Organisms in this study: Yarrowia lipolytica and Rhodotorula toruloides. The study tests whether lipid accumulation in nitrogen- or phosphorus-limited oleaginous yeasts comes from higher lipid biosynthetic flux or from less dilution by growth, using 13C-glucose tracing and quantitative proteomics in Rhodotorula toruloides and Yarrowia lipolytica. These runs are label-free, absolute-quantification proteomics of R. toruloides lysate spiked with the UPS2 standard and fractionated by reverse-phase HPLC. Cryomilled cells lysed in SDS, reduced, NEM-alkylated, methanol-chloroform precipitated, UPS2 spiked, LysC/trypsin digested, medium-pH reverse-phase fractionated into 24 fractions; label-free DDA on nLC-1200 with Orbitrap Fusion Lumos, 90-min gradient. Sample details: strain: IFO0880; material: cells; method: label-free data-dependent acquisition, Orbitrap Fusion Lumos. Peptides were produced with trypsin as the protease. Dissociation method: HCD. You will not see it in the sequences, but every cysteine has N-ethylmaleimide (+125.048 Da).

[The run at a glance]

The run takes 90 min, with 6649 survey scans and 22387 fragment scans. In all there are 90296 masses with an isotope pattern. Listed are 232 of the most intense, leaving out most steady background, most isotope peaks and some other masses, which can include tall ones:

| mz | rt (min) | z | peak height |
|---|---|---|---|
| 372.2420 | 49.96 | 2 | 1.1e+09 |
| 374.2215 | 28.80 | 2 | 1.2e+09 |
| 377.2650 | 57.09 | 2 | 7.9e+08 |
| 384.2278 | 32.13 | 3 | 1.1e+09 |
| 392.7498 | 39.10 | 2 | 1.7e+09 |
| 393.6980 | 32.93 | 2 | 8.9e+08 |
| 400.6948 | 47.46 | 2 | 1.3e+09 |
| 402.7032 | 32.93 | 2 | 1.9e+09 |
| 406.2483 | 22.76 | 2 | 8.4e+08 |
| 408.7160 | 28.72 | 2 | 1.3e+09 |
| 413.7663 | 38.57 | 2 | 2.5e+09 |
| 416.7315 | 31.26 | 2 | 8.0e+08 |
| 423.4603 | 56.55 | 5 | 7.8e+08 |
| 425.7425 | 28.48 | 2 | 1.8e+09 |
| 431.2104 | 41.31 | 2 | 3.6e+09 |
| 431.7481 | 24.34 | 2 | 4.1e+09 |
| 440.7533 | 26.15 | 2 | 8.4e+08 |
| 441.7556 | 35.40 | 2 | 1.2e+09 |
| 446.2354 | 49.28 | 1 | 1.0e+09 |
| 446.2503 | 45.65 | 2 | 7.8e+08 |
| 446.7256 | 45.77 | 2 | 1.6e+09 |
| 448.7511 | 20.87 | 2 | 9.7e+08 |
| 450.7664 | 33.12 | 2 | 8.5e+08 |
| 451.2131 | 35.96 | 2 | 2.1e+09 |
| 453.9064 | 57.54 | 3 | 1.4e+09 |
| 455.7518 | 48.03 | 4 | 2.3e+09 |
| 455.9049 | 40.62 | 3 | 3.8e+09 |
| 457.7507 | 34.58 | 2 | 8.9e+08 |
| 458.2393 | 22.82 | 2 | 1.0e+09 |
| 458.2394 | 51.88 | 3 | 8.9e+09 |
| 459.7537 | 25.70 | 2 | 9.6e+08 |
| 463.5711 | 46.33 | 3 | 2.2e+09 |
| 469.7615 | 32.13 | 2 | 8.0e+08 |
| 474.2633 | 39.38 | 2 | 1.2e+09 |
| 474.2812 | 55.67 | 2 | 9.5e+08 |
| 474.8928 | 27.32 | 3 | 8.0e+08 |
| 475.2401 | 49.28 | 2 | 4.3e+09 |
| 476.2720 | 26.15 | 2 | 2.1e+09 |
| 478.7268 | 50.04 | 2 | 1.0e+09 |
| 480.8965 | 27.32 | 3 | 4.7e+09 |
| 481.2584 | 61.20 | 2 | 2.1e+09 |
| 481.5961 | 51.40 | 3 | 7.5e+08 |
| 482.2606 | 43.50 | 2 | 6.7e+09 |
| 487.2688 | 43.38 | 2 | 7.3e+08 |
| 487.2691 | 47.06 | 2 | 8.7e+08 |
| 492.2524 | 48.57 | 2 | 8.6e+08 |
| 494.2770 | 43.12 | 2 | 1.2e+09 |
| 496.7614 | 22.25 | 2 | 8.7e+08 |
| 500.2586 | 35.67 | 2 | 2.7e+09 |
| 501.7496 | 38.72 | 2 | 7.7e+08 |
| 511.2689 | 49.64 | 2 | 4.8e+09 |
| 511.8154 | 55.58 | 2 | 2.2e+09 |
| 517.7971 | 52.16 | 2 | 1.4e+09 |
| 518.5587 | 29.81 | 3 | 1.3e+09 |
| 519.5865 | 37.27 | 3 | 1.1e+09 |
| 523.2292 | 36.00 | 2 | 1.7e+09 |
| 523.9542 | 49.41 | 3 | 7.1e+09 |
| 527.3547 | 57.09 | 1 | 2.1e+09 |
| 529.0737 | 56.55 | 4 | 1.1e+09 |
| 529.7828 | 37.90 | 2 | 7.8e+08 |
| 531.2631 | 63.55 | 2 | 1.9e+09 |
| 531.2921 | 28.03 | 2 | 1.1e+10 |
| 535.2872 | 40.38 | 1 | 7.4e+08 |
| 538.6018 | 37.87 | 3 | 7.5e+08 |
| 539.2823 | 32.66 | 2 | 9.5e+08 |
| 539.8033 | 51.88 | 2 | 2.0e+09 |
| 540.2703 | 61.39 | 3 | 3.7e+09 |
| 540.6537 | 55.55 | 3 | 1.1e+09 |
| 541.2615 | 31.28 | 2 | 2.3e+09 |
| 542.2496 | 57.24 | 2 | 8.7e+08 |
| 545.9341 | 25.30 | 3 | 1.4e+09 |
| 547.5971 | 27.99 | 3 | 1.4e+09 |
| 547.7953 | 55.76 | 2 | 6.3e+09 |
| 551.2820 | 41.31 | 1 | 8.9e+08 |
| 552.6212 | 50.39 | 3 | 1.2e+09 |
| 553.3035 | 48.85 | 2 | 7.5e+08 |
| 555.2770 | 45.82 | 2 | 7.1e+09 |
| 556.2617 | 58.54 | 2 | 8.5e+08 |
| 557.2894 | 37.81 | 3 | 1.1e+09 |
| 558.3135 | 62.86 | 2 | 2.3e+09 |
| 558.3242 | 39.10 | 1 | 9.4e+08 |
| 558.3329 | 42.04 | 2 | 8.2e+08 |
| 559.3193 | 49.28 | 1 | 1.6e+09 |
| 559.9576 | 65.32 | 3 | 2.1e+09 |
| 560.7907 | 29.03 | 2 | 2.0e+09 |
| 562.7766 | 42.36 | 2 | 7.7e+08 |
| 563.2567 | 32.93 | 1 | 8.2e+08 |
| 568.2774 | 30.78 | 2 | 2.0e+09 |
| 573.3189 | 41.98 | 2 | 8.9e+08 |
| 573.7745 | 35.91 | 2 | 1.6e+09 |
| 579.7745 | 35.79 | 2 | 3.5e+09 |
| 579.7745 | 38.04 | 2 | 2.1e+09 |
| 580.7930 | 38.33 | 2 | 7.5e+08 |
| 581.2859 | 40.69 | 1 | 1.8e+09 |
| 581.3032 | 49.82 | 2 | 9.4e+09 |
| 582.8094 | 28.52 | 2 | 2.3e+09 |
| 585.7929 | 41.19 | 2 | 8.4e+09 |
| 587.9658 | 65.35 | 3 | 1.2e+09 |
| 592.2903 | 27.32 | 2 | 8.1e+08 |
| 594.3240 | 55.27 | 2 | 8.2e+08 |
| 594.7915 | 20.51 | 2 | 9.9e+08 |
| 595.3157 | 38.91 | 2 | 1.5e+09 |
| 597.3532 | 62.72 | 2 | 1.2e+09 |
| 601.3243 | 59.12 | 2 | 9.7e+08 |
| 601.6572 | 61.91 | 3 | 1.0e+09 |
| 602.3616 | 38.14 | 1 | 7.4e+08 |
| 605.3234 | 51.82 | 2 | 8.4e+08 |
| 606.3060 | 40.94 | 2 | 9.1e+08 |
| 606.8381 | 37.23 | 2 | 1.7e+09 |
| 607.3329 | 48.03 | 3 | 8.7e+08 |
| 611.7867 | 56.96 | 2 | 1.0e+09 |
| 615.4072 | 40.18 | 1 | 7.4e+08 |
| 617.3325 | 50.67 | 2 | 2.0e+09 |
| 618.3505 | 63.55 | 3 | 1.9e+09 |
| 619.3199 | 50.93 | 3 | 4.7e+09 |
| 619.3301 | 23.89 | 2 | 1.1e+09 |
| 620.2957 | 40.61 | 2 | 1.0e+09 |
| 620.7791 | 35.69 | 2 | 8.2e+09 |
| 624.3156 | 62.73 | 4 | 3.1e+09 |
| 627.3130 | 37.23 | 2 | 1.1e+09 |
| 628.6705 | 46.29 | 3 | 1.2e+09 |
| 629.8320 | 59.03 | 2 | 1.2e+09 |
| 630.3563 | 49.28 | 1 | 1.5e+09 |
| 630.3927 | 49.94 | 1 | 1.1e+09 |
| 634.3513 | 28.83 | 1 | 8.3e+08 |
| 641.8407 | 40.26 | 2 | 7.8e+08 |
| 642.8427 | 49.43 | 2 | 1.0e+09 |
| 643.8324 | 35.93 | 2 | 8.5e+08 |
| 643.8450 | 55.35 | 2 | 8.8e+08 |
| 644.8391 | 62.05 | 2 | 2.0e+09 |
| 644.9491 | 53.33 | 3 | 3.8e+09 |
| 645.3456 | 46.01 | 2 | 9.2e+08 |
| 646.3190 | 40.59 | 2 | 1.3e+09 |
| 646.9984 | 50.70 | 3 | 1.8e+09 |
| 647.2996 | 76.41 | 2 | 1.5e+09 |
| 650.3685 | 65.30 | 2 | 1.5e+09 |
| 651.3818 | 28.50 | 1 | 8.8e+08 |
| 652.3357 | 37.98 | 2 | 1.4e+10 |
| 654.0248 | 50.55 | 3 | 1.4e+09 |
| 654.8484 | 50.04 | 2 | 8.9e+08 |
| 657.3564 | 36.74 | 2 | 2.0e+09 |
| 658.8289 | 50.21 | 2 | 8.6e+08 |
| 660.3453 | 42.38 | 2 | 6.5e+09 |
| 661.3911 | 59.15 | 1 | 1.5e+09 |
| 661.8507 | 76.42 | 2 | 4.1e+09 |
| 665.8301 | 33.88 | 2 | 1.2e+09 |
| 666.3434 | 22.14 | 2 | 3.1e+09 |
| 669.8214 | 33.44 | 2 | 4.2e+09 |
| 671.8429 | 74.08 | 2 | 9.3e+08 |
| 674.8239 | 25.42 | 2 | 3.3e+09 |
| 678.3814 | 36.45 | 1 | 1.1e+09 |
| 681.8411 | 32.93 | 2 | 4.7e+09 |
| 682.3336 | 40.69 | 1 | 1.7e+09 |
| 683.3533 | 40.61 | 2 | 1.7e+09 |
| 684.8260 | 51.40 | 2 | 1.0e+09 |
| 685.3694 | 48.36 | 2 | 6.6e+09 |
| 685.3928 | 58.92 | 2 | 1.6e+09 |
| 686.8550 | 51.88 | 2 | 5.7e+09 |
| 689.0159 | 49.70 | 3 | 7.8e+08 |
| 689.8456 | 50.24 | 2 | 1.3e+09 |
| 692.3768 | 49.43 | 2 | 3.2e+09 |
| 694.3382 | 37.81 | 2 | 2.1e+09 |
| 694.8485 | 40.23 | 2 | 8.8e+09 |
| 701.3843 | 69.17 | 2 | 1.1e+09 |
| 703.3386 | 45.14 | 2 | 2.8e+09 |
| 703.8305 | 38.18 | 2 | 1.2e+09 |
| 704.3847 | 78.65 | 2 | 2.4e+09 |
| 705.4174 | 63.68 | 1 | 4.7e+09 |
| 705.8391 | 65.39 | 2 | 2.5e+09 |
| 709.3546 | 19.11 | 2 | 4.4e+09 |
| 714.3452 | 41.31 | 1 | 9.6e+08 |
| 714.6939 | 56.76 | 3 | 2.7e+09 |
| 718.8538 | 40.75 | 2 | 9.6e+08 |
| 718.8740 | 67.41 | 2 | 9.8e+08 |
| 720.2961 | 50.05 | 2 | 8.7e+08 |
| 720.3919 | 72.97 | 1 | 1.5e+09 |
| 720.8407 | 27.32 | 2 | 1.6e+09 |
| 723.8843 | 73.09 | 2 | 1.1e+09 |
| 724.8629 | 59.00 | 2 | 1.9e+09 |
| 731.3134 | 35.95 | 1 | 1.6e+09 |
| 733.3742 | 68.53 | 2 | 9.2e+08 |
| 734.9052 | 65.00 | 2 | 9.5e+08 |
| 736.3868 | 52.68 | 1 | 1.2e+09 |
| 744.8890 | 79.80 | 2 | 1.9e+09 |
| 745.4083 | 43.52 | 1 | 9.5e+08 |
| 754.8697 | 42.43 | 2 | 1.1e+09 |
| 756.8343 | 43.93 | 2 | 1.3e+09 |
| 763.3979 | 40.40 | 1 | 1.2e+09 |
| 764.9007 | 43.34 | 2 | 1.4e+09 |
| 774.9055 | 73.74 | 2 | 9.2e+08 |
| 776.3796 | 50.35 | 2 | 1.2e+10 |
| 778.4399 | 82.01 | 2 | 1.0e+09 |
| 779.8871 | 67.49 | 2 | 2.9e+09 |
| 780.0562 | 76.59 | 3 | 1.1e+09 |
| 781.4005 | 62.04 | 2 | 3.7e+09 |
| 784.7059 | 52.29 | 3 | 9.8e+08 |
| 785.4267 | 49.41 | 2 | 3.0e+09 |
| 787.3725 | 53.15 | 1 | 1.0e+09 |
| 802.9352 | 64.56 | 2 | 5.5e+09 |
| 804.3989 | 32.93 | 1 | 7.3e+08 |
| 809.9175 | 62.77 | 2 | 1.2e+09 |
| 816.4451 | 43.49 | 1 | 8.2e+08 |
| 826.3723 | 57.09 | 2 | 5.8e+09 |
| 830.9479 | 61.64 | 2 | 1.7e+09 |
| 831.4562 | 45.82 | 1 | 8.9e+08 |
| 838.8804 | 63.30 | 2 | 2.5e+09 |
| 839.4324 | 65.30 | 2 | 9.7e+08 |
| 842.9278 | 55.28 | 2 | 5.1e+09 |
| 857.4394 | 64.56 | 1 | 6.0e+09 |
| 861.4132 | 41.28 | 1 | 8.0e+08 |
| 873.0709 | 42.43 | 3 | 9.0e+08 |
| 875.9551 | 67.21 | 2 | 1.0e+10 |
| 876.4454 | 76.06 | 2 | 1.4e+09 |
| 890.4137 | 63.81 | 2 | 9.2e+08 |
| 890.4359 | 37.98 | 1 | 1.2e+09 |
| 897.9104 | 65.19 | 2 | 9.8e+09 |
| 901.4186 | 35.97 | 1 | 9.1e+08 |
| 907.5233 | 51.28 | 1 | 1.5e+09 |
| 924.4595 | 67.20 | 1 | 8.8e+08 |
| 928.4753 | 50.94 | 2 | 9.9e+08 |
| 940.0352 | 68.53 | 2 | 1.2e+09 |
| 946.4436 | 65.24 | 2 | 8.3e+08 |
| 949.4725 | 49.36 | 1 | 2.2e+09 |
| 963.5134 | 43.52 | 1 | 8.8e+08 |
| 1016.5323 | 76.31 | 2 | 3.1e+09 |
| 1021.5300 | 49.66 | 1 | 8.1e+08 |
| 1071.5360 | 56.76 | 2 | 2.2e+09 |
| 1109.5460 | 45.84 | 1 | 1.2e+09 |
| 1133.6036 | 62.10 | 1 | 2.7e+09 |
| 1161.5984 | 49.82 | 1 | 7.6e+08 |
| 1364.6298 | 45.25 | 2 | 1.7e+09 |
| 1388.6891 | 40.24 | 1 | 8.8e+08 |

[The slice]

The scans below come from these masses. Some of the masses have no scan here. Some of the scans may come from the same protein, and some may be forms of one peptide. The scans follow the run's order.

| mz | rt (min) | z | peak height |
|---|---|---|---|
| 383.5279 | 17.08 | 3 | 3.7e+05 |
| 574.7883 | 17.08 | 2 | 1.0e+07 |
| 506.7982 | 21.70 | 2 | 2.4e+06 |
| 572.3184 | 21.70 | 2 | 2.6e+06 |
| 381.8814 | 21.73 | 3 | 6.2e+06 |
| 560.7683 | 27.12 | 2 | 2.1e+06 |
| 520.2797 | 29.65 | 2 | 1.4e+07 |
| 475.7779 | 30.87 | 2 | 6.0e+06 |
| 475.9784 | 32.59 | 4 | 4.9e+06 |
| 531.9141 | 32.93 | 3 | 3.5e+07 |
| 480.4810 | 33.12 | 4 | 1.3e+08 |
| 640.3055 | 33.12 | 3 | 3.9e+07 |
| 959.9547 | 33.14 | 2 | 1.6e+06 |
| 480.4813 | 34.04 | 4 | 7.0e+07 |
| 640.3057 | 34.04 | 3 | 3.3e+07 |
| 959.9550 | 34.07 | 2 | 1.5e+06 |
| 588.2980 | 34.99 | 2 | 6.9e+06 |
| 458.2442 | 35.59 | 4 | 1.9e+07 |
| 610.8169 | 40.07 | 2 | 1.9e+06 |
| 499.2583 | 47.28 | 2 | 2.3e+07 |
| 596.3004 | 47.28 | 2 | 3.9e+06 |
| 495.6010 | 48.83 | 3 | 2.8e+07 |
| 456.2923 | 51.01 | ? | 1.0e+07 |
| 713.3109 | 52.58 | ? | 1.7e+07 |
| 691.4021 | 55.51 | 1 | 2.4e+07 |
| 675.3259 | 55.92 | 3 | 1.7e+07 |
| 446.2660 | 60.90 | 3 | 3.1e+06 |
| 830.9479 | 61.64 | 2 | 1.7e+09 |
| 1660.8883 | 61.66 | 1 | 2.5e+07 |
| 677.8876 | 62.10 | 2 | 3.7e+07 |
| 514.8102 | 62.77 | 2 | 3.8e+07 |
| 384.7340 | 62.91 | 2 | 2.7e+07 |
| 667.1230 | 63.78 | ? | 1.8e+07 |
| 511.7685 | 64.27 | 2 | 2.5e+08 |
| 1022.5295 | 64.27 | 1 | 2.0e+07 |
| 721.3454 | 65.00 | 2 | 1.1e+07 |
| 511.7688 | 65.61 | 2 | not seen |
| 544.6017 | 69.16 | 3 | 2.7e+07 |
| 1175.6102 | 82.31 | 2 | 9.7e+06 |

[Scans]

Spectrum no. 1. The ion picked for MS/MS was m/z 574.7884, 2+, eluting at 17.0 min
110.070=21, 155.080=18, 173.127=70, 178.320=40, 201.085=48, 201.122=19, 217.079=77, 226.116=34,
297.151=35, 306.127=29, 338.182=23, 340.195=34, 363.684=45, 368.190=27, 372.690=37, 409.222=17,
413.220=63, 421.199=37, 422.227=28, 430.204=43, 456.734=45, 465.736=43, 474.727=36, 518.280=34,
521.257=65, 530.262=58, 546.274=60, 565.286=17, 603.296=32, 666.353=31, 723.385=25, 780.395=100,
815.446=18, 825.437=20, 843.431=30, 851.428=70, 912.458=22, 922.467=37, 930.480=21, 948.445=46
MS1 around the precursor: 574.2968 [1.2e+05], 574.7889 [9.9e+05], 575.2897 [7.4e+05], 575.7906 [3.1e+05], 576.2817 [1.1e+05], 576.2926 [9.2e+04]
Assignment: TVHAHPTVSEA
ID confidence: 99%
Runners-up: none
Explained peaks: 110.070: imm H, 173.127: a2, 201.085: y2-H2O, 201.122: b2, 217.079: int(SE), 306.127: y3, 338.182: b3, 363.684: b7-H2O^2+, 372.690: b7^2+, 409.222: b4, 413.220: b8-H2O^2+, 422.227: b8^2+, 456.734: b9-H2O^2+, 465.736: b9^2+, 474.727: y9^2+, 518.280: a5, 521.257: b10-H2O^2+, 530.262: b10^2+, 546.274: b5, 603.296: y6, 815.446: a8, 825.437: b8-H2O, 843.431: b8, 912.458: b9-H2O, 930.480: b9, 948.445: y9

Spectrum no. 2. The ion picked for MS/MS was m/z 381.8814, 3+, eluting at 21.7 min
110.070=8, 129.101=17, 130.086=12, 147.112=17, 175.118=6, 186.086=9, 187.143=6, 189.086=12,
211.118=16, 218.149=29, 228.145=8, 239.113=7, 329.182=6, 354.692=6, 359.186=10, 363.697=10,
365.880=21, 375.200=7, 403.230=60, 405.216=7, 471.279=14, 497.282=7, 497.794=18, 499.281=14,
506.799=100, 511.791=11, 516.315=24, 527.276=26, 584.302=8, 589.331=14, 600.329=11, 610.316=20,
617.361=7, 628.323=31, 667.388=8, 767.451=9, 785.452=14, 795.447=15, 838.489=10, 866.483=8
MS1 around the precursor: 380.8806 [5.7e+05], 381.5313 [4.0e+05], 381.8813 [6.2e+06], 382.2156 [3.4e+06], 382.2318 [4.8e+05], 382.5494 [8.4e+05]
Assignment: MARPATLGQAK
ID confidence: 99%
Runners-up: none
Explained peaks: 129.101: y1-H2O, 130.086: y1-NH3, 147.112: y1, 186.086: int(GQ), 218.149: y2, 228.145: int(AR), 329.182: y3-NH3, 359.186: b3, 403.230: y4, 471.279: y9^2+, 497.794: y10-H2O^2+, 499.281: a5, 506.799: y10^2+, 516.315: y5, 527.276: b5, 600.329: y6-NH3, 610.316: b6-H2O, 617.361: y6, 628.323: b6, 785.452: y8

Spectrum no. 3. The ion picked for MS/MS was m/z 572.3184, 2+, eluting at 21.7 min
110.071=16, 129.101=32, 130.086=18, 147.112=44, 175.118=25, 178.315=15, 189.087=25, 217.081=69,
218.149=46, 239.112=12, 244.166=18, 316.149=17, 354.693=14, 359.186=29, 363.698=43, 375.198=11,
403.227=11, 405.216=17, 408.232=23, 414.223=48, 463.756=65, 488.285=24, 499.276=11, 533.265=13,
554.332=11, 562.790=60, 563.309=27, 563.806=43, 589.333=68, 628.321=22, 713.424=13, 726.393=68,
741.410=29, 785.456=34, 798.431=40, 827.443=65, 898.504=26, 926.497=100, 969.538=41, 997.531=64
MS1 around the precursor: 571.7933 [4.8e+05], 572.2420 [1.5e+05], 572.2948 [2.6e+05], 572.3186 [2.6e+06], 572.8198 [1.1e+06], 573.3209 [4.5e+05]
Same neutral mass as scan 2, at another charge and at about the same time. Recurring here: that scan's b3, b6, y1, y2, y4 and y8.
Assignment: MARPATLGQAK
ID confidence: 99%
Runners-up: none
Explained peaks: 129.101: y1-H2O, 130.086: y1-NH3, 147.112: y1, 218.149: y2, 359.186: b3, 403.227: y4, 463.756: b9^2+, 499.276: b10^2+, 563.309: parent-H2O^2+, 563.806: parent-NH3^2+, 628.321: b6, 741.410: b7, 785.456: y8, 798.431: b8, 926.497: b9, 969.538: a10, 997.531: b10
Likely also present: SEVTHTLAER (2+), giving 175.118: y1, 217.081: b2, 316.149: b3, 375.198: y3, 488.285: y4, 589.333: y5, 726.393: y6, 827.443: y7

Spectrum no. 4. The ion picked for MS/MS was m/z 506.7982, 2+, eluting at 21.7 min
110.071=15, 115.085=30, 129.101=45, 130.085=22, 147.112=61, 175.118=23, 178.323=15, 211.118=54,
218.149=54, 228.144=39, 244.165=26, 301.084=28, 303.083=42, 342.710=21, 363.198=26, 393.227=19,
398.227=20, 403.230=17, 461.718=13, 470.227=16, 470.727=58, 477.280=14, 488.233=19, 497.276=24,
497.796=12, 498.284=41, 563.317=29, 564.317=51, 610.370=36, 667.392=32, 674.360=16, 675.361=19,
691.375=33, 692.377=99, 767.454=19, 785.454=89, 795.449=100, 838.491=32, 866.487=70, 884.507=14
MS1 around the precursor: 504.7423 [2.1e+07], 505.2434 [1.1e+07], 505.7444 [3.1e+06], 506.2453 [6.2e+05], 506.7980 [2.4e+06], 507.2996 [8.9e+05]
Compared with scan 3, this peptide measures about 131.04 Da lighter. The two peak together, so the shorter may have broken off the longer in the ion source. Shared peaks include scan 3's y1, y2, y4 and y8. Moved by the same mass: scan 3's b3 to 228.144 (b2 here), b6 to 497.276 (b5 here), b7 to 610.370 (b6 here), b8 to 667.392 (b7 here), b9 to 795.449 (b8 here).
Assignment: ARPATLGQAK
ID confidence: 99%
Runners-up: none
Explained peaks: 129.101: y1-H2O, 130.085: y1-NH3, 147.112: y1, 211.118: b2-NH3, 218.149: y2, 228.144: b2, 393.227: y8^2+, 398.227: b8^2+, 403.230: y4, 497.276: b5, 497.796: parent-H2O^2+, 498.284: parent-NH3^2+, 610.370: b6, 667.392: b7, 767.454: y8-H2O, 785.454: y8, 795.449: b8, 838.491: a9, 866.487: b9

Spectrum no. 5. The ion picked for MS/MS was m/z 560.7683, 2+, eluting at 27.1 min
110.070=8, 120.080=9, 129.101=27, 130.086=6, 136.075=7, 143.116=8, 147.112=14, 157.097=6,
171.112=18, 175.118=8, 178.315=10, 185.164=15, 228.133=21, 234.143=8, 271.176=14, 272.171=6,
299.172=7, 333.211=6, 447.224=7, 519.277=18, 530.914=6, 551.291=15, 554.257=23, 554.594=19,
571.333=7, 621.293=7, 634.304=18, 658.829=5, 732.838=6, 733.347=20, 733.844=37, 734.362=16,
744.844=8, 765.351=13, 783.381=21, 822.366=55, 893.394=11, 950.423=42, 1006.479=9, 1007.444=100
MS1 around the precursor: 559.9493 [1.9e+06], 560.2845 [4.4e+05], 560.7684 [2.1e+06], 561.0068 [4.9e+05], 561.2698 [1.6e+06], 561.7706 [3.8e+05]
Assignment: IGGAGMDGEVSK
ID confidence: 99%
Runners-up: none
Explained peaks: 129.101: y1-H2O, 130.086: y1-NH3, 143.116: a2, 147.112: y1, 171.112: b2, 228.133: b3, 234.143: y2, 271.176: a4, 299.172: b4, 333.211: y3, 519.277: y5, 634.304: y6, 765.351: y7, 822.366: y8, 893.394: y9, 950.423: y10, 1007.444: y11

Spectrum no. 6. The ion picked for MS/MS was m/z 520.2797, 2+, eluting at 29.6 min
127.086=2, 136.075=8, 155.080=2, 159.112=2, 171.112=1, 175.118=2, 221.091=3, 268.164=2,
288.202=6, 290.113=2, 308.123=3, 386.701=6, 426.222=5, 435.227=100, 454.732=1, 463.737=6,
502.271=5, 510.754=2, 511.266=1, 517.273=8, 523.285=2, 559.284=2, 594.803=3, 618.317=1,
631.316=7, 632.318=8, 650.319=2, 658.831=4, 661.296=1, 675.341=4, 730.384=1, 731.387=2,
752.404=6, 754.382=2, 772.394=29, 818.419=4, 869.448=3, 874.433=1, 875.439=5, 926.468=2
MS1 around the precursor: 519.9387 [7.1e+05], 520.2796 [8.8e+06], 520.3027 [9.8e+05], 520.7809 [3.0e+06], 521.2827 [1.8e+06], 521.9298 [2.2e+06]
Assignment: LGPPGTPGTSR
ID confidence: 99%
Runners-up: none
Explained peaks: 127.086: int(GP-CO), 155.080: int(GP), 171.112: b2, 175.118: y1, 268.164: b3, 386.701: y8^2+, 426.222: y9-H2O^2+, 435.227: y9^2+, 454.732: y10-H2O^2+, 463.737: y10^2+, 517.273: y5, 523.285: b6, 618.317: y6, 675.341: y7, 754.382: y8-H2O, 772.394: y8, 869.448: y9, 926.468: y10

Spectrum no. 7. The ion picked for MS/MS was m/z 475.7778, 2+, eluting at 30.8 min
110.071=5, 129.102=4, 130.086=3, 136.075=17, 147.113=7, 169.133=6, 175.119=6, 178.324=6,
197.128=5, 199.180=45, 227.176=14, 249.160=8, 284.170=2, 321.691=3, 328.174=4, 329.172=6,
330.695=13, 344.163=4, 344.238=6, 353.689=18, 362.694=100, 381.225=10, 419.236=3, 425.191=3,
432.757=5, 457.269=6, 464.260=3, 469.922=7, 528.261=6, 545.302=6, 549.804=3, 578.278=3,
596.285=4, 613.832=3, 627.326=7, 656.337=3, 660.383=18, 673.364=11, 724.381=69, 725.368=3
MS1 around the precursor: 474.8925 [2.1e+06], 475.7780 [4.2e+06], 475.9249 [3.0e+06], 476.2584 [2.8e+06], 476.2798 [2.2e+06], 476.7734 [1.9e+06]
Assignment: LLPVM[Oxidation]PHK
ID confidence: 99%
Runners-up: none
Explained peaks: 110.071: imm H, 129.102: y1-H2O, 130.086: y1-NH3, 147.113: y1, 169.133: int(PV-CO), 197.128: int(PV), 199.180: a2, 227.176: b2, 284.170: y2, 330.695: y6-CH4SO^2+, 344.163: int(PVM[Oxidation]), 362.694: y6^2+, 381.225: y3, 419.236: y7^2+, 464.260: y4-CH4SO, 528.261: y4, 578.278: int(PVM[Oxidation]PH), 627.326: y5, 660.383: y6-CH4SO, 724.381: y6

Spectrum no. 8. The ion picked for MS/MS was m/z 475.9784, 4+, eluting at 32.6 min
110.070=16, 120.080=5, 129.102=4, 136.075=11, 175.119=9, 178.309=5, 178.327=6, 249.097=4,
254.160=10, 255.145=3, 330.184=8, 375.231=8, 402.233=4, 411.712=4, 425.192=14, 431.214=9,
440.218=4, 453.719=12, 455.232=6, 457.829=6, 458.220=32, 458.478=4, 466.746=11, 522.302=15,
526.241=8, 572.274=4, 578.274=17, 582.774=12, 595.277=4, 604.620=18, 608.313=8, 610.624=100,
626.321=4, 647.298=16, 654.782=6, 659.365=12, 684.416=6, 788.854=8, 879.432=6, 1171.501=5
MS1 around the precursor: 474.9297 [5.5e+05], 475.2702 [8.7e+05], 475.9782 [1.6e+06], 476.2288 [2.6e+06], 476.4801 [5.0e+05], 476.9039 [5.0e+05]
Assignment: APRPGEEN[Ammonia-loss]GTSYHFVTR
ID confidence: 70%
Runners-up: something unlisted, 30%
Explained peaks: 110.070: imm H, 120.080: imm F, 136.075: imm Y, 175.119: y1, 254.160: int(PR), 330.184: y5^2+, 375.231: y3, 411.712: y6^2+, 455.232: y7^2+, 458.220: y16^4+, 522.302: y4, 526.241: y14^3+, 578.274: y15^3+, 582.774: y10^2+, 608.313: b6, 610.624: y16^3+, 647.298: y11^2+, 659.365: y5, 788.854: y14^2+

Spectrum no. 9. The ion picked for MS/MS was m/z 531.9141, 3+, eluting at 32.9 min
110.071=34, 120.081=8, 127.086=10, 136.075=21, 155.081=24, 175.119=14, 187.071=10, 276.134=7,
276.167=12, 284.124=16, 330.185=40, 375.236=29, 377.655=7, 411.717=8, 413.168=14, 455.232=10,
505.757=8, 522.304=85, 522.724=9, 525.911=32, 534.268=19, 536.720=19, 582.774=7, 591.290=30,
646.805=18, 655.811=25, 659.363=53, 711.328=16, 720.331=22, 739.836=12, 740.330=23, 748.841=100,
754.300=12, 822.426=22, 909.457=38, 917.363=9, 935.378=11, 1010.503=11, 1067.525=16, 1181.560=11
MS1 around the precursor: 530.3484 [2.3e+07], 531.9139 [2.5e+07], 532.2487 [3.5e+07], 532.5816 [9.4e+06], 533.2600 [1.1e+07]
Assignment: PGEENGTSYHFVTR
ID confidence: 99%
Runners-up: none
Explained peaks: 110.071: imm H, 120.081: imm F, 127.086: a2, 136.075: imm Y, 155.081: b2, 175.119: y1, 187.071: int(GE), 276.167: y2, 284.124: b3, 330.185: y5^2+, 375.236: y3, 411.717: y6^2+, 413.168: b4, 455.232: y7^2+, 505.757: y8^2+, 522.304: y4, 525.911: parent-H2O^3+, 534.268: y9^2+, 536.720: b10^2+, 582.774: y10-NH3^2+, 591.290: y10^2+, 646.805: y11-H2O^2+, 655.811: y11^2+, 659.363: y5, 711.328: y12-H2O^2+, 720.331: y12^2+, 739.836: y13-H2O^2+, 740.330: y13-NH3^2+, 748.841: y13^2+, 754.300: b8-H2O, 822.426: y6, 909.457: y7, 917.363: b9-H2O, 935.378: b9, 1010.503: y8, 1067.525: y9, 1181.560: y10

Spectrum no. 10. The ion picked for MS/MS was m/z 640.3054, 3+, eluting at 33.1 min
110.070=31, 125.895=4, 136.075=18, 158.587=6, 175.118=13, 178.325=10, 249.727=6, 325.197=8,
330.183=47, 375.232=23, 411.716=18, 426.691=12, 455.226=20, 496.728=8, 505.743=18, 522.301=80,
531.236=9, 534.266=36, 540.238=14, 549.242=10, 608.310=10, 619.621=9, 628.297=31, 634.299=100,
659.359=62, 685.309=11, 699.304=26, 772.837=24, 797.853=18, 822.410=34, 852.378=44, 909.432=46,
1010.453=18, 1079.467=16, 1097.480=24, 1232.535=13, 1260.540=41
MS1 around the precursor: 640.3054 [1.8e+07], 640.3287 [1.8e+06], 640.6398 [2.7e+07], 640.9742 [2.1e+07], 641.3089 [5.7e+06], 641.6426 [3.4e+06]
Against scan 9, this peptide measures about 325.17 Da heavier. Recurring here: that scan's y1, y3, y4, y5, y5^2+, y6^2+, y7^2+ and y9^2+. Moved by the same mass, divided by the ion's charge: that scan's b9 to 1260.540 (b12 here), b10^2+ to 699.304 (b13^2+ here).
Assignment: APRPGEEN[Deamidated]GTSYHFVTR
ID confidence: 99%
Runners-up: none
Explained peaks: 110.070: imm H, 136.075: imm Y, 175.118: y1, 325.197: b3, 330.183: y5^2+, 375.232: y3, 411.716: y6^2+, 426.691: b8^2+, 455.226: y7^2+, 496.728: b10-H2O^2+, 522.301: y4, 534.266: y9^2+, 540.238: b11-H2O^2+, 549.242: b11^2+, 608.310: b6, 634.299: parent-H2O^3+, 659.359: y5, 699.304: b13^2+, 772.837: b14^2+, 797.853: y14^2+, 852.378: b8, 1010.453: b10, 1079.467: b11-H2O, 1097.480: b11, 1260.540: b12

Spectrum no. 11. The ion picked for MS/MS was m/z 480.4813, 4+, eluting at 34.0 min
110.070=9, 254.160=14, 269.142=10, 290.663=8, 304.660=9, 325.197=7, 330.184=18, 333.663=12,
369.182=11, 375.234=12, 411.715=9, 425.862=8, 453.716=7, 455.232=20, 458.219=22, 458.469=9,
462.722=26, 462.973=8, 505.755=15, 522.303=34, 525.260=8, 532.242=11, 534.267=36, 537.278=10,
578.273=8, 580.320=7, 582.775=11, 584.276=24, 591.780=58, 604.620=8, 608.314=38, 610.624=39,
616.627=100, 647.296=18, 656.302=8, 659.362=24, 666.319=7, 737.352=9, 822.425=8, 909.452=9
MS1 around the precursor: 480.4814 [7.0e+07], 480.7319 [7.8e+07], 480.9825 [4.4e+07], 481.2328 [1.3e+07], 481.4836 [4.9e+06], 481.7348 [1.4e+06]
Same neutral mass as scan 10, in a different charge state. Shared peaks include scan 10's b6, y3, y4, y5, y5^2+, y6^2+, y7^2+ and y9^2+.
Assignment: APRPGEEN[Deamidated]GTSYHFVTR
ID confidence: 99%
Runners-up: none
Explained peaks: 110.070: imm H, 254.160: int(PR), 304.660: b6^2+, 325.197: b3, 330.184: y5^2+, 369.182: b7^2+, 375.234: y3, 411.715: y6^2+, 455.232: y7^2+, 462.722: y16^4+, 462.973: y16^4+ isotope, 505.755: y8^2+, 522.303: y4, 525.260: y9-H2O^2+, 532.242: y14^3+, 534.267: y9^2+, 537.278: int(PRPGE), 580.320: a6, 582.775: y10-H2O^2+, 584.276: y15^3+, 591.780: y10^2+, 608.314: b6, 616.627: y16^3+, 647.296: y11-H2O^2+, 656.302: y11^2+, 659.362: y5, 666.319: int(PRPGEE), 737.352: b7, 822.425: y6, 909.452: y7

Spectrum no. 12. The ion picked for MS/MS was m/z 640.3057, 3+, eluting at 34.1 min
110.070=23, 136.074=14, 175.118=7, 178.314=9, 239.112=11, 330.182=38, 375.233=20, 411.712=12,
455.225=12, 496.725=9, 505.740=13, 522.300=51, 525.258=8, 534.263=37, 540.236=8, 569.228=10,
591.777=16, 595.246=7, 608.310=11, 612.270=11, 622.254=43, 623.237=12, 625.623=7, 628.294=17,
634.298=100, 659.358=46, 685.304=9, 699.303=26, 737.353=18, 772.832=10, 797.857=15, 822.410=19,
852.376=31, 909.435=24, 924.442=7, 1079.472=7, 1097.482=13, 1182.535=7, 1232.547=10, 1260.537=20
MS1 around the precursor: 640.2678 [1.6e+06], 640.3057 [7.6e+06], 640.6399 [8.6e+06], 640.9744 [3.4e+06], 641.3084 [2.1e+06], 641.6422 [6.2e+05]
The same neutral mass as scan 11, at another charge and at about the same time. The peaks in common include that scan's y4, y5, y5^2+, y6, y6^2+, y7^2+, y9^2+ and y10^2+.
Assignment: APRPGEEN[Deamidated]GTSYHFVTR
ID confidence: 99%
Runners-up: none
Explained peaks: 110.070: imm H, 136.074: imm Y, 175.118: y1, 330.182: y5^2+, 375.233: y3, 411.712: y6^2+, 455.225: y7^2+, 496.725: b10-H2O^2+, 522.300: y4, 525.258: y9-H2O^2+, 534.263: y9^2+, 540.236: b11-H2O^2+, 591.777: y10^2+, 608.310: b6, 622.254: b12-NH3^2+, 634.298: parent-H2O^3+, 659.358: y5, 699.303: b13^2+, 737.353: b7, 772.832: b14^2+, 797.857: y14^2+, 822.410: y6, 852.376: b8, 924.442: y16^2+, 1079.472: b11-H2O, 1097.482: b11, 1182.535: y10, 1232.547: a12, 1260.537: b12

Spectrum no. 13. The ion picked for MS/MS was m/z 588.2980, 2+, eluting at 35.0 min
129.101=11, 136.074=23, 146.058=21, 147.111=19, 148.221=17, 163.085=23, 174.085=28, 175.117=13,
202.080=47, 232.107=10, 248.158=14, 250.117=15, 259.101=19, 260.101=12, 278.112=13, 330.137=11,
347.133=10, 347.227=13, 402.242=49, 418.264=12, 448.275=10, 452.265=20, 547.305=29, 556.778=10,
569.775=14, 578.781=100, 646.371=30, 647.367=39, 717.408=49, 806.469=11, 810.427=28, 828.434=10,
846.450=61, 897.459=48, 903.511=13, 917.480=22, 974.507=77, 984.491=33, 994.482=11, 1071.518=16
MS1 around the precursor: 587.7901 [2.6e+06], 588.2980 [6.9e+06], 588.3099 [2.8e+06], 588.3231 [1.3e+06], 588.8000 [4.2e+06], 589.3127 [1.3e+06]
Assignment: NSGAEAVEASIK
ID confidence: 99%
Runners-up: none
Explained peaks: 129.101: y1-H2O, 147.111: y1, 174.085: a2, 202.080: b2, 259.101: b3, 330.137: b4, 347.227: y3, 418.264: y4, 547.305: y5, 646.371: y6, 717.408: y7, 828.434: y8-H2O, 846.450: y8, 917.480: y9, 974.507: y10

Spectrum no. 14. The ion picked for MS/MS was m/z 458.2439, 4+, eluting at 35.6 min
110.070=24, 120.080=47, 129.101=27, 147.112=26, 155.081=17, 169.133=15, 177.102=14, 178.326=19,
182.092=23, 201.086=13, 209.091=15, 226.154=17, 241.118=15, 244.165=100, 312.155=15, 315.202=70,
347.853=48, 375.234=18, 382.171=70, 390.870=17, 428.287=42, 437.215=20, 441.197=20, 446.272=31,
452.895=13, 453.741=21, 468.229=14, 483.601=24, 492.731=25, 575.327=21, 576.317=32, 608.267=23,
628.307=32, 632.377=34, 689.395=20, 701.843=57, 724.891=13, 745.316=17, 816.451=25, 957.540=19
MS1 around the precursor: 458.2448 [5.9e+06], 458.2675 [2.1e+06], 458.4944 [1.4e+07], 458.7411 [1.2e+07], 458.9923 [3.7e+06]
Assignment: no reliable match

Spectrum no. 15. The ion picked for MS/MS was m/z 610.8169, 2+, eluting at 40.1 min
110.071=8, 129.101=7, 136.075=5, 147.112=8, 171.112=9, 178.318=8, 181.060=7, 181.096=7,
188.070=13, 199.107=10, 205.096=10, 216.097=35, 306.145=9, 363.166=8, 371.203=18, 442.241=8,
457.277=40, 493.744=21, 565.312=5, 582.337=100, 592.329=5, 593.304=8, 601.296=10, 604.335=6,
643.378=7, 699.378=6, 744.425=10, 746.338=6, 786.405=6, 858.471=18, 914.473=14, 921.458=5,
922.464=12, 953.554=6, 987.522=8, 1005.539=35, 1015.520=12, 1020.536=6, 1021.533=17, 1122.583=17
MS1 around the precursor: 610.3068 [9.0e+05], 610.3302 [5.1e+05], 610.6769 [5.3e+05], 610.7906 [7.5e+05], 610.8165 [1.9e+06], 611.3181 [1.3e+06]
Assignment: SQFNTSVPNVK
ID confidence: 99%
Runners-up: none
Explained peaks: 129.101: y1-H2O, 147.112: y1, 216.097: b2, 363.166: b3, 457.277: y4, 643.378: y6, 744.425: y7, 746.338: b7-H2O, 858.471: y8, 987.522: y9-H2O, 1005.539: y9

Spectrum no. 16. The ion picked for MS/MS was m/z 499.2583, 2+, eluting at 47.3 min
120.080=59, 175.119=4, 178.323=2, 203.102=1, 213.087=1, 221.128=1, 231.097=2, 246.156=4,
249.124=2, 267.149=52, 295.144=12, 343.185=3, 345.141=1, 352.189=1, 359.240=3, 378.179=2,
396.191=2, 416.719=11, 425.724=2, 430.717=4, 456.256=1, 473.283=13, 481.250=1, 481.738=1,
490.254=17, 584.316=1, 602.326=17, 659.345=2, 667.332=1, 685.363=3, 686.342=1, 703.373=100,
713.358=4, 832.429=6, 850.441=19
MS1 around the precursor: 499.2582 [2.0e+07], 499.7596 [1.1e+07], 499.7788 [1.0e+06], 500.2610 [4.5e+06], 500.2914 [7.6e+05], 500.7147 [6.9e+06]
Assignment: FFTENIAR
ID confidence: 99%
Runners-up: none
Explained peaks: 120.080: imm F, 175.119: y1, 203.102: int(TE-CO), 213.087: int(TE-H2O), 221.128: int(FT-CO), 231.097: int(TE), 246.156: y2, 249.124: int(FT), 267.149: a2, 295.144: b2, 343.185: y6-H2O^2+, 345.141: int(TEN), 352.189: y6^2+, 359.240: y3, 378.179: b3-H2O, 396.191: b3, 416.719: y7-H2O^2+, 425.724: y7^2+, 456.256: y4-NH3, 473.283: y4, 490.254: parent-H2O^2+, 584.316: y5-H2O, 602.326: y5, 685.363: y6-H2O, 686.342: y6-NH3, 703.373: y6, 832.429: y7-H2O, 850.441: y7

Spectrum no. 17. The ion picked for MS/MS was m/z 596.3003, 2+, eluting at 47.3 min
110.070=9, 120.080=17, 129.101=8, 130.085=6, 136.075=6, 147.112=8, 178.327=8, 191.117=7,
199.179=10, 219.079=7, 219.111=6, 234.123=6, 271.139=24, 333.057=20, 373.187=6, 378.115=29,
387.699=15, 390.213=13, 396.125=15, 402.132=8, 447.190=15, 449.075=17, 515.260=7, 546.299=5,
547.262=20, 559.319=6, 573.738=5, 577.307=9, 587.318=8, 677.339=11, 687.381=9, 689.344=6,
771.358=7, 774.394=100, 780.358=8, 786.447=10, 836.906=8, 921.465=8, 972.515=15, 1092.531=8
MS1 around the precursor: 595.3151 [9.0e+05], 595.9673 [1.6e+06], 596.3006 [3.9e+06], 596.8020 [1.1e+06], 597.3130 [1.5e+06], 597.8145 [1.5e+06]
Assignment: VGNFPMVANSR
ID confidence: 99%
Runners-up: none
Explained peaks: 120.080: imm F, 129.101: a2, 271.139: b3, 387.699: y7^2+, 515.260: b5, 546.299: y5, 677.339: y6, 774.394: y7, 921.465: y8, 1092.531: y10

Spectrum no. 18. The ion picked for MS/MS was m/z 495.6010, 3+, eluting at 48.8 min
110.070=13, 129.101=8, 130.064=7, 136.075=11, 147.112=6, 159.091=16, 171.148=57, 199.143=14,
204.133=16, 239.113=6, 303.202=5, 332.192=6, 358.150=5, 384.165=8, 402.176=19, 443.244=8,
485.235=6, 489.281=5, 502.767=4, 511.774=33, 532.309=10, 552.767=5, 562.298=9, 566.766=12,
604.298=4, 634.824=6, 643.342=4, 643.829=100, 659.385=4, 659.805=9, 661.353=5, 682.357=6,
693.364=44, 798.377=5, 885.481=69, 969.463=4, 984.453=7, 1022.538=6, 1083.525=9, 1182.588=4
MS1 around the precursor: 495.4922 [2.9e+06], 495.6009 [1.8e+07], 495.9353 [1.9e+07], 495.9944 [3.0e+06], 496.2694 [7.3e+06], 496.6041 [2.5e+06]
Assignment: VVYTHPEVAWVGK
ID confidence: 99%
Runners-up: none
Explained peaks: 110.070: imm H, 129.101: y1-H2O, 136.075: imm Y, 147.112: y1, 159.091: imm W, 171.148: a2, 199.143: b2, 204.133: y2, 239.113: int(TH), 303.202: y3, 384.165: int(YTH-H2O), 402.176: int(YTH), 443.244: y8^2+, 489.281: y4, 502.767: y9-H2O^2+, 511.774: y9^2+, 562.298: y10^2+, 634.824: y11-H2O^2+, 643.829: y11^2+, 659.385: y6, 682.357: int(PEVAWV), 693.364: y12^2+, 885.481: y8, 1022.538: y9, 1182.588: b10

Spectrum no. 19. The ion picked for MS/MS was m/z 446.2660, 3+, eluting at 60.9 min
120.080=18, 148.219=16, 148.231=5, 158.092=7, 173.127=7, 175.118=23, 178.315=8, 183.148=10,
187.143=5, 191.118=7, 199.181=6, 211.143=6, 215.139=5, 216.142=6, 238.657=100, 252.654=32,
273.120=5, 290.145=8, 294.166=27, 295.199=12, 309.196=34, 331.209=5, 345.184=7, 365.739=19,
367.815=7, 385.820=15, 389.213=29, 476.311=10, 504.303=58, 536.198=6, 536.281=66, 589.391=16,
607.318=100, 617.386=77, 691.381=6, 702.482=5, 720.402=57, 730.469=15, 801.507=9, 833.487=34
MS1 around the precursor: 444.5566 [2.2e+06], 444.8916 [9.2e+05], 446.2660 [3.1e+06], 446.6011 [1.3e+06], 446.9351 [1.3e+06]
Assignment: RHPLLLAFVDR
ID confidence: 99%
Runners-up: none
Explained peaks: 120.080: imm F, 158.092: y1-NH3, 175.118: y1, 183.148: int(PL-CO), 211.143: int(PL), 252.654: b4^2+, 273.120: y2-NH3, 290.145: y2, 294.166: b2, 309.196: b5^2+, 365.739: b6^2+, 389.213: y3, 476.311: a4, 504.303: b4, 536.281: y4, 589.391: a5, 607.318: y5, 617.386: b5, 720.402: y6, 730.469: b6, 801.507: b7, 833.487: y7

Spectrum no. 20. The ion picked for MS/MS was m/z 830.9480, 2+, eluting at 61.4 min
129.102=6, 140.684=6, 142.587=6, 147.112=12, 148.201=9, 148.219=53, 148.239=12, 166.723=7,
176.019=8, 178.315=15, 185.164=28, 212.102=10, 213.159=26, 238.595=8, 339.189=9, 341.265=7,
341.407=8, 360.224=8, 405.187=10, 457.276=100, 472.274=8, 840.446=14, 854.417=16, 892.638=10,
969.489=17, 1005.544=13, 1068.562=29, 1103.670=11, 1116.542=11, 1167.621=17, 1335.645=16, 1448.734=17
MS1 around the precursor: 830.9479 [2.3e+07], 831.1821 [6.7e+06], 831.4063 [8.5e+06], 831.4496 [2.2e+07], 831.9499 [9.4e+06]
Against scan 15, this peptide measures about 440.26 Da heavier. The peaks in common include that scan's y1, y4 and y9.
Assignment: IVIDSQFNTSVPNVK
ID confidence: 90%
Runners-up: none
Explained peaks: 129.102: y1-H2O, 147.112: y1, 185.164: a2, 212.102: int(PN), 213.159: b2, 360.224: y3, 457.276: y4, 840.446: y8-H2O, 1005.544: y9, 1335.645: y12, 1448.734: y13

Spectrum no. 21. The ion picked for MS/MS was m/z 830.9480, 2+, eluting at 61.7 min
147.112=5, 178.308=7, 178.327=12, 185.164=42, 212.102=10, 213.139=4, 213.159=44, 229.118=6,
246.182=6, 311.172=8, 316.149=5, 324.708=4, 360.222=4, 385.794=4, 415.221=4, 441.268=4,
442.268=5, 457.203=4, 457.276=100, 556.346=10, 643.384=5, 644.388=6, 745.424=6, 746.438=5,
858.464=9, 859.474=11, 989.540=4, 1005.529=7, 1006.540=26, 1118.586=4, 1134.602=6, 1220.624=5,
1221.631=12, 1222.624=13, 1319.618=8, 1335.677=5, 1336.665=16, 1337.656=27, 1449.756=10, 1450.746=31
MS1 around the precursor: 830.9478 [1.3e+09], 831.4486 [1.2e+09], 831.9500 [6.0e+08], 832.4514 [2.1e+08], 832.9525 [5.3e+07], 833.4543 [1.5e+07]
Same precursor as scan 20 and at about the same time. The peaks in common include scan 20's b2, y1, y3, y4 and y9.
Assignment: IVIDSQFNTSVPNVK
ID confidence: 99%
Runners-up: none
Explained peaks: 147.112: y1, 185.164: a2, 212.102: int(PN), 213.159: b2, 229.118: int(ID), 246.182: y2, 311.172: int(VPN), 316.149: int(IDS), 360.222: y3, 441.268: b4, 457.276: y4, 556.346: y5, 643.384: y6, 858.464: y8, 1005.529: y9, 1220.624: y11

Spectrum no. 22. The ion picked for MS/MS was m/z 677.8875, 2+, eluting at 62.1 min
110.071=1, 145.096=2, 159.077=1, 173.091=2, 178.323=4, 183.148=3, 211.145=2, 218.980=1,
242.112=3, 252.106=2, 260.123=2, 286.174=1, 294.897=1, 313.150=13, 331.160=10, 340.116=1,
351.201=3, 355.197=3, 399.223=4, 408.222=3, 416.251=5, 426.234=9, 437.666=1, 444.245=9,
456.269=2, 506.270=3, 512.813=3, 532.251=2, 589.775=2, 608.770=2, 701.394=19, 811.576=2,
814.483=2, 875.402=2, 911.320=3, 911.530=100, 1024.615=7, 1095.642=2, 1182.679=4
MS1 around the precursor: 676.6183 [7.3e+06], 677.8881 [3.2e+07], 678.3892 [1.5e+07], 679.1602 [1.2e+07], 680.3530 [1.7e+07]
Assignment: TASALPIPITSQR
ID confidence: 99%
Runners-up: none
Explained peaks: 145.096: a2, 159.077: int(AS), 173.091: b2, 183.148: int(LP-CO), 211.145: int(LP), 242.112: b3-H2O, 260.123: b3, 313.150: b4-H2O, 331.160: b4, 351.201: y6^2+, 399.223: int(PITS), 416.251: a5, 426.234: b5-H2O, 444.245: b5, 456.269: y8^2+, 512.813: y9^2+, 701.394: y6, 814.483: y7, 911.530: y8, 1024.615: y9, 1095.642: y10, 1182.679: y11

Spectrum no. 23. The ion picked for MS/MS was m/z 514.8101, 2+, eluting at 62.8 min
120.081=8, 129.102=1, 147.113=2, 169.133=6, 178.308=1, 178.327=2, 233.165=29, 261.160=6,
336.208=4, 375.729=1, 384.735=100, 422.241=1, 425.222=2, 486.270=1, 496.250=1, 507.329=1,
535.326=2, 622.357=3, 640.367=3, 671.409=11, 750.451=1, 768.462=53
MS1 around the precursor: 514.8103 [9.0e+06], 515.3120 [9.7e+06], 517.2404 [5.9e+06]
Assignment: FIPPLNISK
ID confidence: 90%
Runners-up: none
Explained peaks: 120.081: imm F, 129.102: y1-H2O, 147.113: y1, 233.165: a2, 261.160: b2, 336.208: y6^2+, 375.729: y7-H2O^2+, 384.735: y7^2+, 422.241: int(PPLN), 535.326: int(PPLNI), 622.357: int(PPLNIS), 671.409: y6, 750.451: y7-H2O, 768.462: y7

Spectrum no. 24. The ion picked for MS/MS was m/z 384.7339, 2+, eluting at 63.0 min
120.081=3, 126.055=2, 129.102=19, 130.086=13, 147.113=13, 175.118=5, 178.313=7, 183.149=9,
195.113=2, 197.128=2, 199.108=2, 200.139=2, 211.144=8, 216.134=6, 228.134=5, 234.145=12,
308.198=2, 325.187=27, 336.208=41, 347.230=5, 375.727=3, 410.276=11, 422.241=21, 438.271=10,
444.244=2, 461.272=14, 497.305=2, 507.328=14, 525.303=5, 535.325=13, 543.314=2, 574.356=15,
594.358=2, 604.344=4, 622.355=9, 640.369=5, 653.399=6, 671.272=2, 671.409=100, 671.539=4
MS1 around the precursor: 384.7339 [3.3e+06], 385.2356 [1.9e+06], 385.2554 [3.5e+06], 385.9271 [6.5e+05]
Relative to scan 23, the neutral mass is about 260.15 Da lighter. Recurring here: scan 23's y1, y6 and y6^2+.
Assignment: PPLNISK
ID confidence: 99%
Runners-up: none
Explained peaks: 129.102: y1-H2O, 130.086: y1-NH3, 147.113: y1, 183.149: int(PL-CO), 195.113: b2, 200.139: int(LN-CO), 211.144: int(PL), 216.134: y2-H2O, 228.134: int(LN), 234.145: y2, 308.198: b3, 325.187: int(PLN), 336.208: y6^2+, 347.230: y3, 375.727: parent-H2O^2+, 422.241: b4, 438.271: int(PLNI), 444.244: y4-NH3, 461.272: y4, 507.328: a5, 525.303: int(PLNIS), 535.325: b5, 574.356: y5, 594.358: a6, 604.344: b6-H2O, 622.355: b6, 653.399: y6-H2O, 671.409: y6

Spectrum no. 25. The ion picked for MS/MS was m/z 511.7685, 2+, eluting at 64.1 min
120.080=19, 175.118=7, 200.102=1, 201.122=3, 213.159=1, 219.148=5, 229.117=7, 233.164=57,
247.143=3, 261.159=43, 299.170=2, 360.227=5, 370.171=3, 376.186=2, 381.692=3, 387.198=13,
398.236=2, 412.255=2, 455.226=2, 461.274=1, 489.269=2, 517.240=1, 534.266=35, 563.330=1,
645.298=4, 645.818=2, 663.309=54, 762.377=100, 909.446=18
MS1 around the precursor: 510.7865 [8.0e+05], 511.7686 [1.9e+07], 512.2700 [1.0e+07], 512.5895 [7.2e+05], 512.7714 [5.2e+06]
Assignment: LFVEFPDR
ID confidence: 99%
Runners-up: none
Explained peaks: 120.080: imm F, 175.118: y1, 201.122: int(VE-CO), 219.148: int(FV-CO), 229.117: int(VE), 233.164: a2, 247.143: int(FV), 261.159: b2, 360.227: b3, 370.171: y3-NH3, 376.186: int(FVE), 381.692: y6^2+, 387.198: y3, 455.226: y7^2+, 461.274: a4, 489.269: b4, 517.240: y4-NH3, 534.266: y4, 645.298: y5-H2O, 663.309: y5, 762.377: y6, 909.446: y7

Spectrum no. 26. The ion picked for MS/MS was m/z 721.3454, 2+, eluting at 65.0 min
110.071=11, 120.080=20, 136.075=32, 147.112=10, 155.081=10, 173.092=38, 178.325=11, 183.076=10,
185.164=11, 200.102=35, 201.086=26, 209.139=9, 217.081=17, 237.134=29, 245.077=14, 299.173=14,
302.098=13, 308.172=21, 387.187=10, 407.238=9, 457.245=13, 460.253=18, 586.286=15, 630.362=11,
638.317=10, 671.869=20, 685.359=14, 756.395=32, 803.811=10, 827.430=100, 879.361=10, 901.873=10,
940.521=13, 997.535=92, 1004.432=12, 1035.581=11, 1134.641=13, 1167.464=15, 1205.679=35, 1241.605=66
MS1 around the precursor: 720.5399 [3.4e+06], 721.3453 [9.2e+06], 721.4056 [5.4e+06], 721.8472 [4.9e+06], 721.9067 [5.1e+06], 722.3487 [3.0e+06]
Assignment: AEDEGIAAVEYFK
ID confidence: 99%
Runners-up: none
Explained peaks: 120.080: imm F, 136.075: imm Y, 147.112: y1, 173.092: a2, 183.076: b2-H2O, 201.086: b2, 217.081: int(ED-CO), 245.077: int(ED), 302.098: int(DEG), 457.245: y3, 586.286: y4, 685.359: y5, 756.395: y6, 827.430: y7, 940.521: y8, 997.535: y9, 1241.605: y11
Likely also present: VHAVFTEDLLVAK (2+), giving 237.134: b2, 308.172: b3, 407.238: b4, 1134.641: y10, 1205.679: y11

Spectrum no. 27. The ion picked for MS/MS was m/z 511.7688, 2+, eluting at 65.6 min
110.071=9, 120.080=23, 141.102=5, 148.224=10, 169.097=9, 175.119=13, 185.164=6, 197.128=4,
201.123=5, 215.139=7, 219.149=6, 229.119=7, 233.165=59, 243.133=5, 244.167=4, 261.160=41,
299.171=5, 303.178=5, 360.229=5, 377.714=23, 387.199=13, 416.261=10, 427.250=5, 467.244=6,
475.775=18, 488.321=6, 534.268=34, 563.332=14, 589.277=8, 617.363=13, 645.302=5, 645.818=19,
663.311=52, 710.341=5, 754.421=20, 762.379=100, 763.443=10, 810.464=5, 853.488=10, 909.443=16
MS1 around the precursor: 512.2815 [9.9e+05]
Same precursor as scan 25. Recurring here: that scan's b2, b3, y1, y3, y4, y5, y6 and y7.
Assignment: LFVEFPDR
ID confidence: 99%
Runners-up: none
Explained peaks: 120.080: imm F, 175.119: y1, 201.123: int(VE-CO), 229.119: int(VE), 233.165: a2, 261.160: b2, 360.229: b3, 387.199: y3, 534.268: y4, 645.302: y5-H2O, 663.311: y5, 762.379: y6, 909.443: y7

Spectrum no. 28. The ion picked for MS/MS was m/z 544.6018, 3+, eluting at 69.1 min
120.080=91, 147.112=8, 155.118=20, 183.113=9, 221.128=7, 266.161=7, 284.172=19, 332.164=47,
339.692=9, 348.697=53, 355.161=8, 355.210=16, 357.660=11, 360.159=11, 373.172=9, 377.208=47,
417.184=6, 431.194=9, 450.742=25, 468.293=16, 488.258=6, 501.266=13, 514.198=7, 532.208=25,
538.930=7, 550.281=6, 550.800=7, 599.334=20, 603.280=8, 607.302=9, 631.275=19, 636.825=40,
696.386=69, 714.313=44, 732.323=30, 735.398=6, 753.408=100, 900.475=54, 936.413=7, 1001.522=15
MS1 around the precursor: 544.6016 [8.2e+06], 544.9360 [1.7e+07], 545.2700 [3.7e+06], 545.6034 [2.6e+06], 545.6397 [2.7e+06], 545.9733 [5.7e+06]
Assignment: CIGDVTFGPM[Oxidation]LAHK at M+2
ID confidence: 35%
Runners-up: CIGDVTFGP[Oxidation]MLAHK at M+2, 25%; something unlisted, 40%
Explained peaks (top candidate): 120.080: imm F, 147.112: y1, 266.161: y2-H2O, 284.172: y2, 332.164: int(M[Oxidation]LA), 355.210: y3, 373.172: int(GDVT), 468.293: y4, 514.198: b4, 550.281: y10-NH3^2+, 607.302: y11-H2O^2+, 714.313: b6

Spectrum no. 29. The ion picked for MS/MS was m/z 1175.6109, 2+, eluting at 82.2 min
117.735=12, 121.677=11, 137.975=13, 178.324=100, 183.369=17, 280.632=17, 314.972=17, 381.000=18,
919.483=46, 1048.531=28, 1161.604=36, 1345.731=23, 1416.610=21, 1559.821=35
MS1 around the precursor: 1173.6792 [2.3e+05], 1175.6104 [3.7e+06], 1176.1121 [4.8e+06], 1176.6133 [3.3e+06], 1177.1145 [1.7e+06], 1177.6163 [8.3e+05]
Assignment: SFASPTSIDVALLEGGSTQLQTK
ID confidence: 60%
Runners-up: something unlisted, 40%
Explained peaks: 919.483: y9, 1048.531: y10, 1161.604: y11, 1345.731: y13, 1559.821: y15

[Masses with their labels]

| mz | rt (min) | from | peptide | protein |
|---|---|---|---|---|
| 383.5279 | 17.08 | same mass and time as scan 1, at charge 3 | TVHAHPTVSEA | Dihydrolipoyl dehydrogenase (A0A2T0A1Q7) |
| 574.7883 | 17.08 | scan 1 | TVHAHPTVSEA | Dihydrolipoyl dehydrogenase (A0A2T0A1Q7) |
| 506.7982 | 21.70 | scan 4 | ARPATLGQAK | BY PROTMAP: gi|472586996|gb|EMS24495.1| glucose inhibited division protein A [Rhodosporidium toruloides NP11] gi|647394819|emb|CDR36053.1| RHTO0S01e13168g1_1 [Rhodosporidium toruloides] (A0A0K3C9J3) |
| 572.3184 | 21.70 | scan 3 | MARPATLGQAK | BY PROTMAP: gi|472586996|gb|EMS24495.1| glucose inhibited division protein A [Rhodosporidium toruloides NP11] gi|647394819|emb|CDR36053.1| RHTO0S01e13168g1_1 [Rhodosporidium toruloides] (A0A0K3C9J3) |
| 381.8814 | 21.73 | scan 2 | MARPATLGQAK | BY PROTMAP: gi|472586996|gb|EMS24495.1| glucose inhibited division protein A [Rhodosporidium toruloides NP11] gi|647394819|emb|CDR36053.1| RHTO0S01e13168g1_1 [Rhodosporidium toruloides] (A0A0K3C9J3) |
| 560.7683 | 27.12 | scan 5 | IGGAGMDGEVSK | Dihydrolipoyl dehydrogenase (A0A2T0A1Q7) |
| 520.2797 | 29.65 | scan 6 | LGPPGTPGTSR | SEC7 domain-containing protein (A0A2T0A663) |
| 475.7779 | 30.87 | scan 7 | LLPVM[Oxidation]PHK | Pyridoxal phosphate-dependent transferase (A0A0K3CPY3) |
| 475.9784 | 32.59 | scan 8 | APRPGEEN[Ammonia-loss]GTSYHFVTR (uncertain) | Guanylate kinase (A0A0K3CQM3), if the peptide is right |
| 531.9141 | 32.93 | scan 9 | PGEENGTSYHFVTR | Guanylate kinase (A0A0K3CQM3) |
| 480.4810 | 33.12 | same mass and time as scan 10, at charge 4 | APRPGEEN[Deamidated]GTSYHFVTR | Guanylate kinase (A0A0K3CQM3) |
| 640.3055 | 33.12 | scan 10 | APRPGEEN[Deamidated]GTSYHFVTR | Guanylate kinase (A0A0K3CQM3) |
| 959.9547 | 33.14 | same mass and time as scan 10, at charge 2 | APRPGEEN[Deamidated]GTSYHFVTR | Guanylate kinase (A0A0K3CQM3) |
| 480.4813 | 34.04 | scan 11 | APRPGEEN[Deamidated]GTSYHFVTR | Guanylate kinase (A0A0K3CQM3) |
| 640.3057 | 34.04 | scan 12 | APRPGEEN[Deamidated]GTSYHFVTR | Guanylate kinase (A0A0K3CQM3) |
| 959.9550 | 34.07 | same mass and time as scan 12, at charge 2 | APRPGEEN[Deamidated]GTSYHFVTR | Guanylate kinase (A0A0K3CQM3) |
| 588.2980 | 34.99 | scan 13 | NSGAEAVEASIK | Pyridoxal phosphate-dependent transferase (A0A0K3CPY3) |
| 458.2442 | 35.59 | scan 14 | unlabelled | - |
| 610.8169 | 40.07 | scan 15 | SQFNTSVPNVK | Dihydrolipoyl dehydrogenase (A0A2T0A1Q7) |
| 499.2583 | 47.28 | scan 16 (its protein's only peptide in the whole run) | FFTENIAR | Succinate-semialdehyde dehydrogenase (A0A2T0AI08) (rests on one peptide) |
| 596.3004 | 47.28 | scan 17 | VGNFPMVANSR | Dihydrolipoyl dehydrogenase (A0A2T0A1Q7) |
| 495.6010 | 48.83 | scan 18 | VVYTHPEVAWVGK | Dihydrolipoyl dehydrogenase (A0A2T0A1Q7) |
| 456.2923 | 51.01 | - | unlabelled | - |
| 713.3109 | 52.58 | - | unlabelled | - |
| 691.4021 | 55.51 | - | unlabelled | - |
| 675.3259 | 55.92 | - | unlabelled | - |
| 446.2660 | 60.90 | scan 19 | RHPLLLAFVDR | SEC7 domain-containing protein (A0A2T0A663) |
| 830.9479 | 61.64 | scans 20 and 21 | IVIDSQFNTSVPNVK | Dihydrolipoyl dehydrogenase (A0A2T0A1Q7) |
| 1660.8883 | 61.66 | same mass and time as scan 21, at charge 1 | IVIDSQFNTSVPNVK | Dihydrolipoyl dehydrogenase (A0A2T0A1Q7) |
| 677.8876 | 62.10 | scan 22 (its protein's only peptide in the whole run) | TASALPIPITSQR | protein-tyrosine-phosphatase (A0A2T0A857) (rests on one peptide) |
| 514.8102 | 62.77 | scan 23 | FIPPLNISK | Pyridoxal phosphate-dependent transferase (A0A0K3CPY3) |
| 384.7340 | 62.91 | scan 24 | PPLNISK | Pyridoxal phosphate-dependent transferase (A0A0K3CPY3) |
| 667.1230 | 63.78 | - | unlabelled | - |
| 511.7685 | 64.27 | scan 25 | LFVEFPDR | Guanylate kinase (A0A0K3CQM3) |
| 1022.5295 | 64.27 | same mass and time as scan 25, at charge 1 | LFVEFPDR | Guanylate kinase (A0A0K3CQM3) |
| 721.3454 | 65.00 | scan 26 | AEDEGIAAVEYFK | Dihydrolipoyl dehydrogenase (A0A2T0A1Q7) |
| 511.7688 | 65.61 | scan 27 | LFVEFPDR | Guanylate kinase (A0A0K3CQM3) |
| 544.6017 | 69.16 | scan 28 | CIGDVTFGPM[Oxidation]LAHK at M+2 (only a guess) | Dihydrolipoyl dehydrogenase (A0A2T0A1Q7), if the peptide is right |
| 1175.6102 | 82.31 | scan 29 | SFASPTSIDVALLEGGSTQLQTK (uncertain) | Dihydrolipoyl dehydrogenase (A0A2T0A1Q7), if the peptide is right |

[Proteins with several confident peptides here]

- Scans 1, 5, 15, 17, 18, 20, 21 and 26: 7 peptides of Dihydrolipoyl dehydrogenase (AAT19DRAFT_10040, A0A2T0A1Q7). These scans cover residues 242-253, 330-344, 359-371, 385-397, 411-421 and 476-486 of its 502 residues. Scans 28 and 29 may belong here too.
- Scans 2, 3 and 4: 2 peptides of BY PROTMAP: gi|472586996|gb|EMS24495.1| glucose inhibited division protein A [Rhodosporidium toruloides NP11] gi|647394819|emb|CDR36053.1| RHTO0S01e13168g1_1 [Rhodosporidium toruloides] (FGENESH: predicted gene_2.322, A0A0K3C9J3). These scans cover residues 646-656 of its 706 residues.
- Scans 6 and 19: 2 peptides of SEC7 domain-containing protein (AAT19DRAFT_16261, A0A2T0A663). These scans cover residues 784-794 and 1183-1193 of its 1353 residues.
- Scans 7, 13, 23 and 24: 4 peptides of Pyridoxal phosphate-dependent transferase (FGENESH: predicted gene_14.163, A0A0K3CPY3). These scans cover residues 90-97, 106-117 and 413-421 of its 442 residues.
- Scans 9, 10, 11, 12, 25 and 27: 3 peptides of Guanylate kinase (FGENESH: predicted gene_16.160, A0A0K3CQM3). These scans cover residues 28-35 and 46-62 of its 207 residues. Scan 8 may belong here too.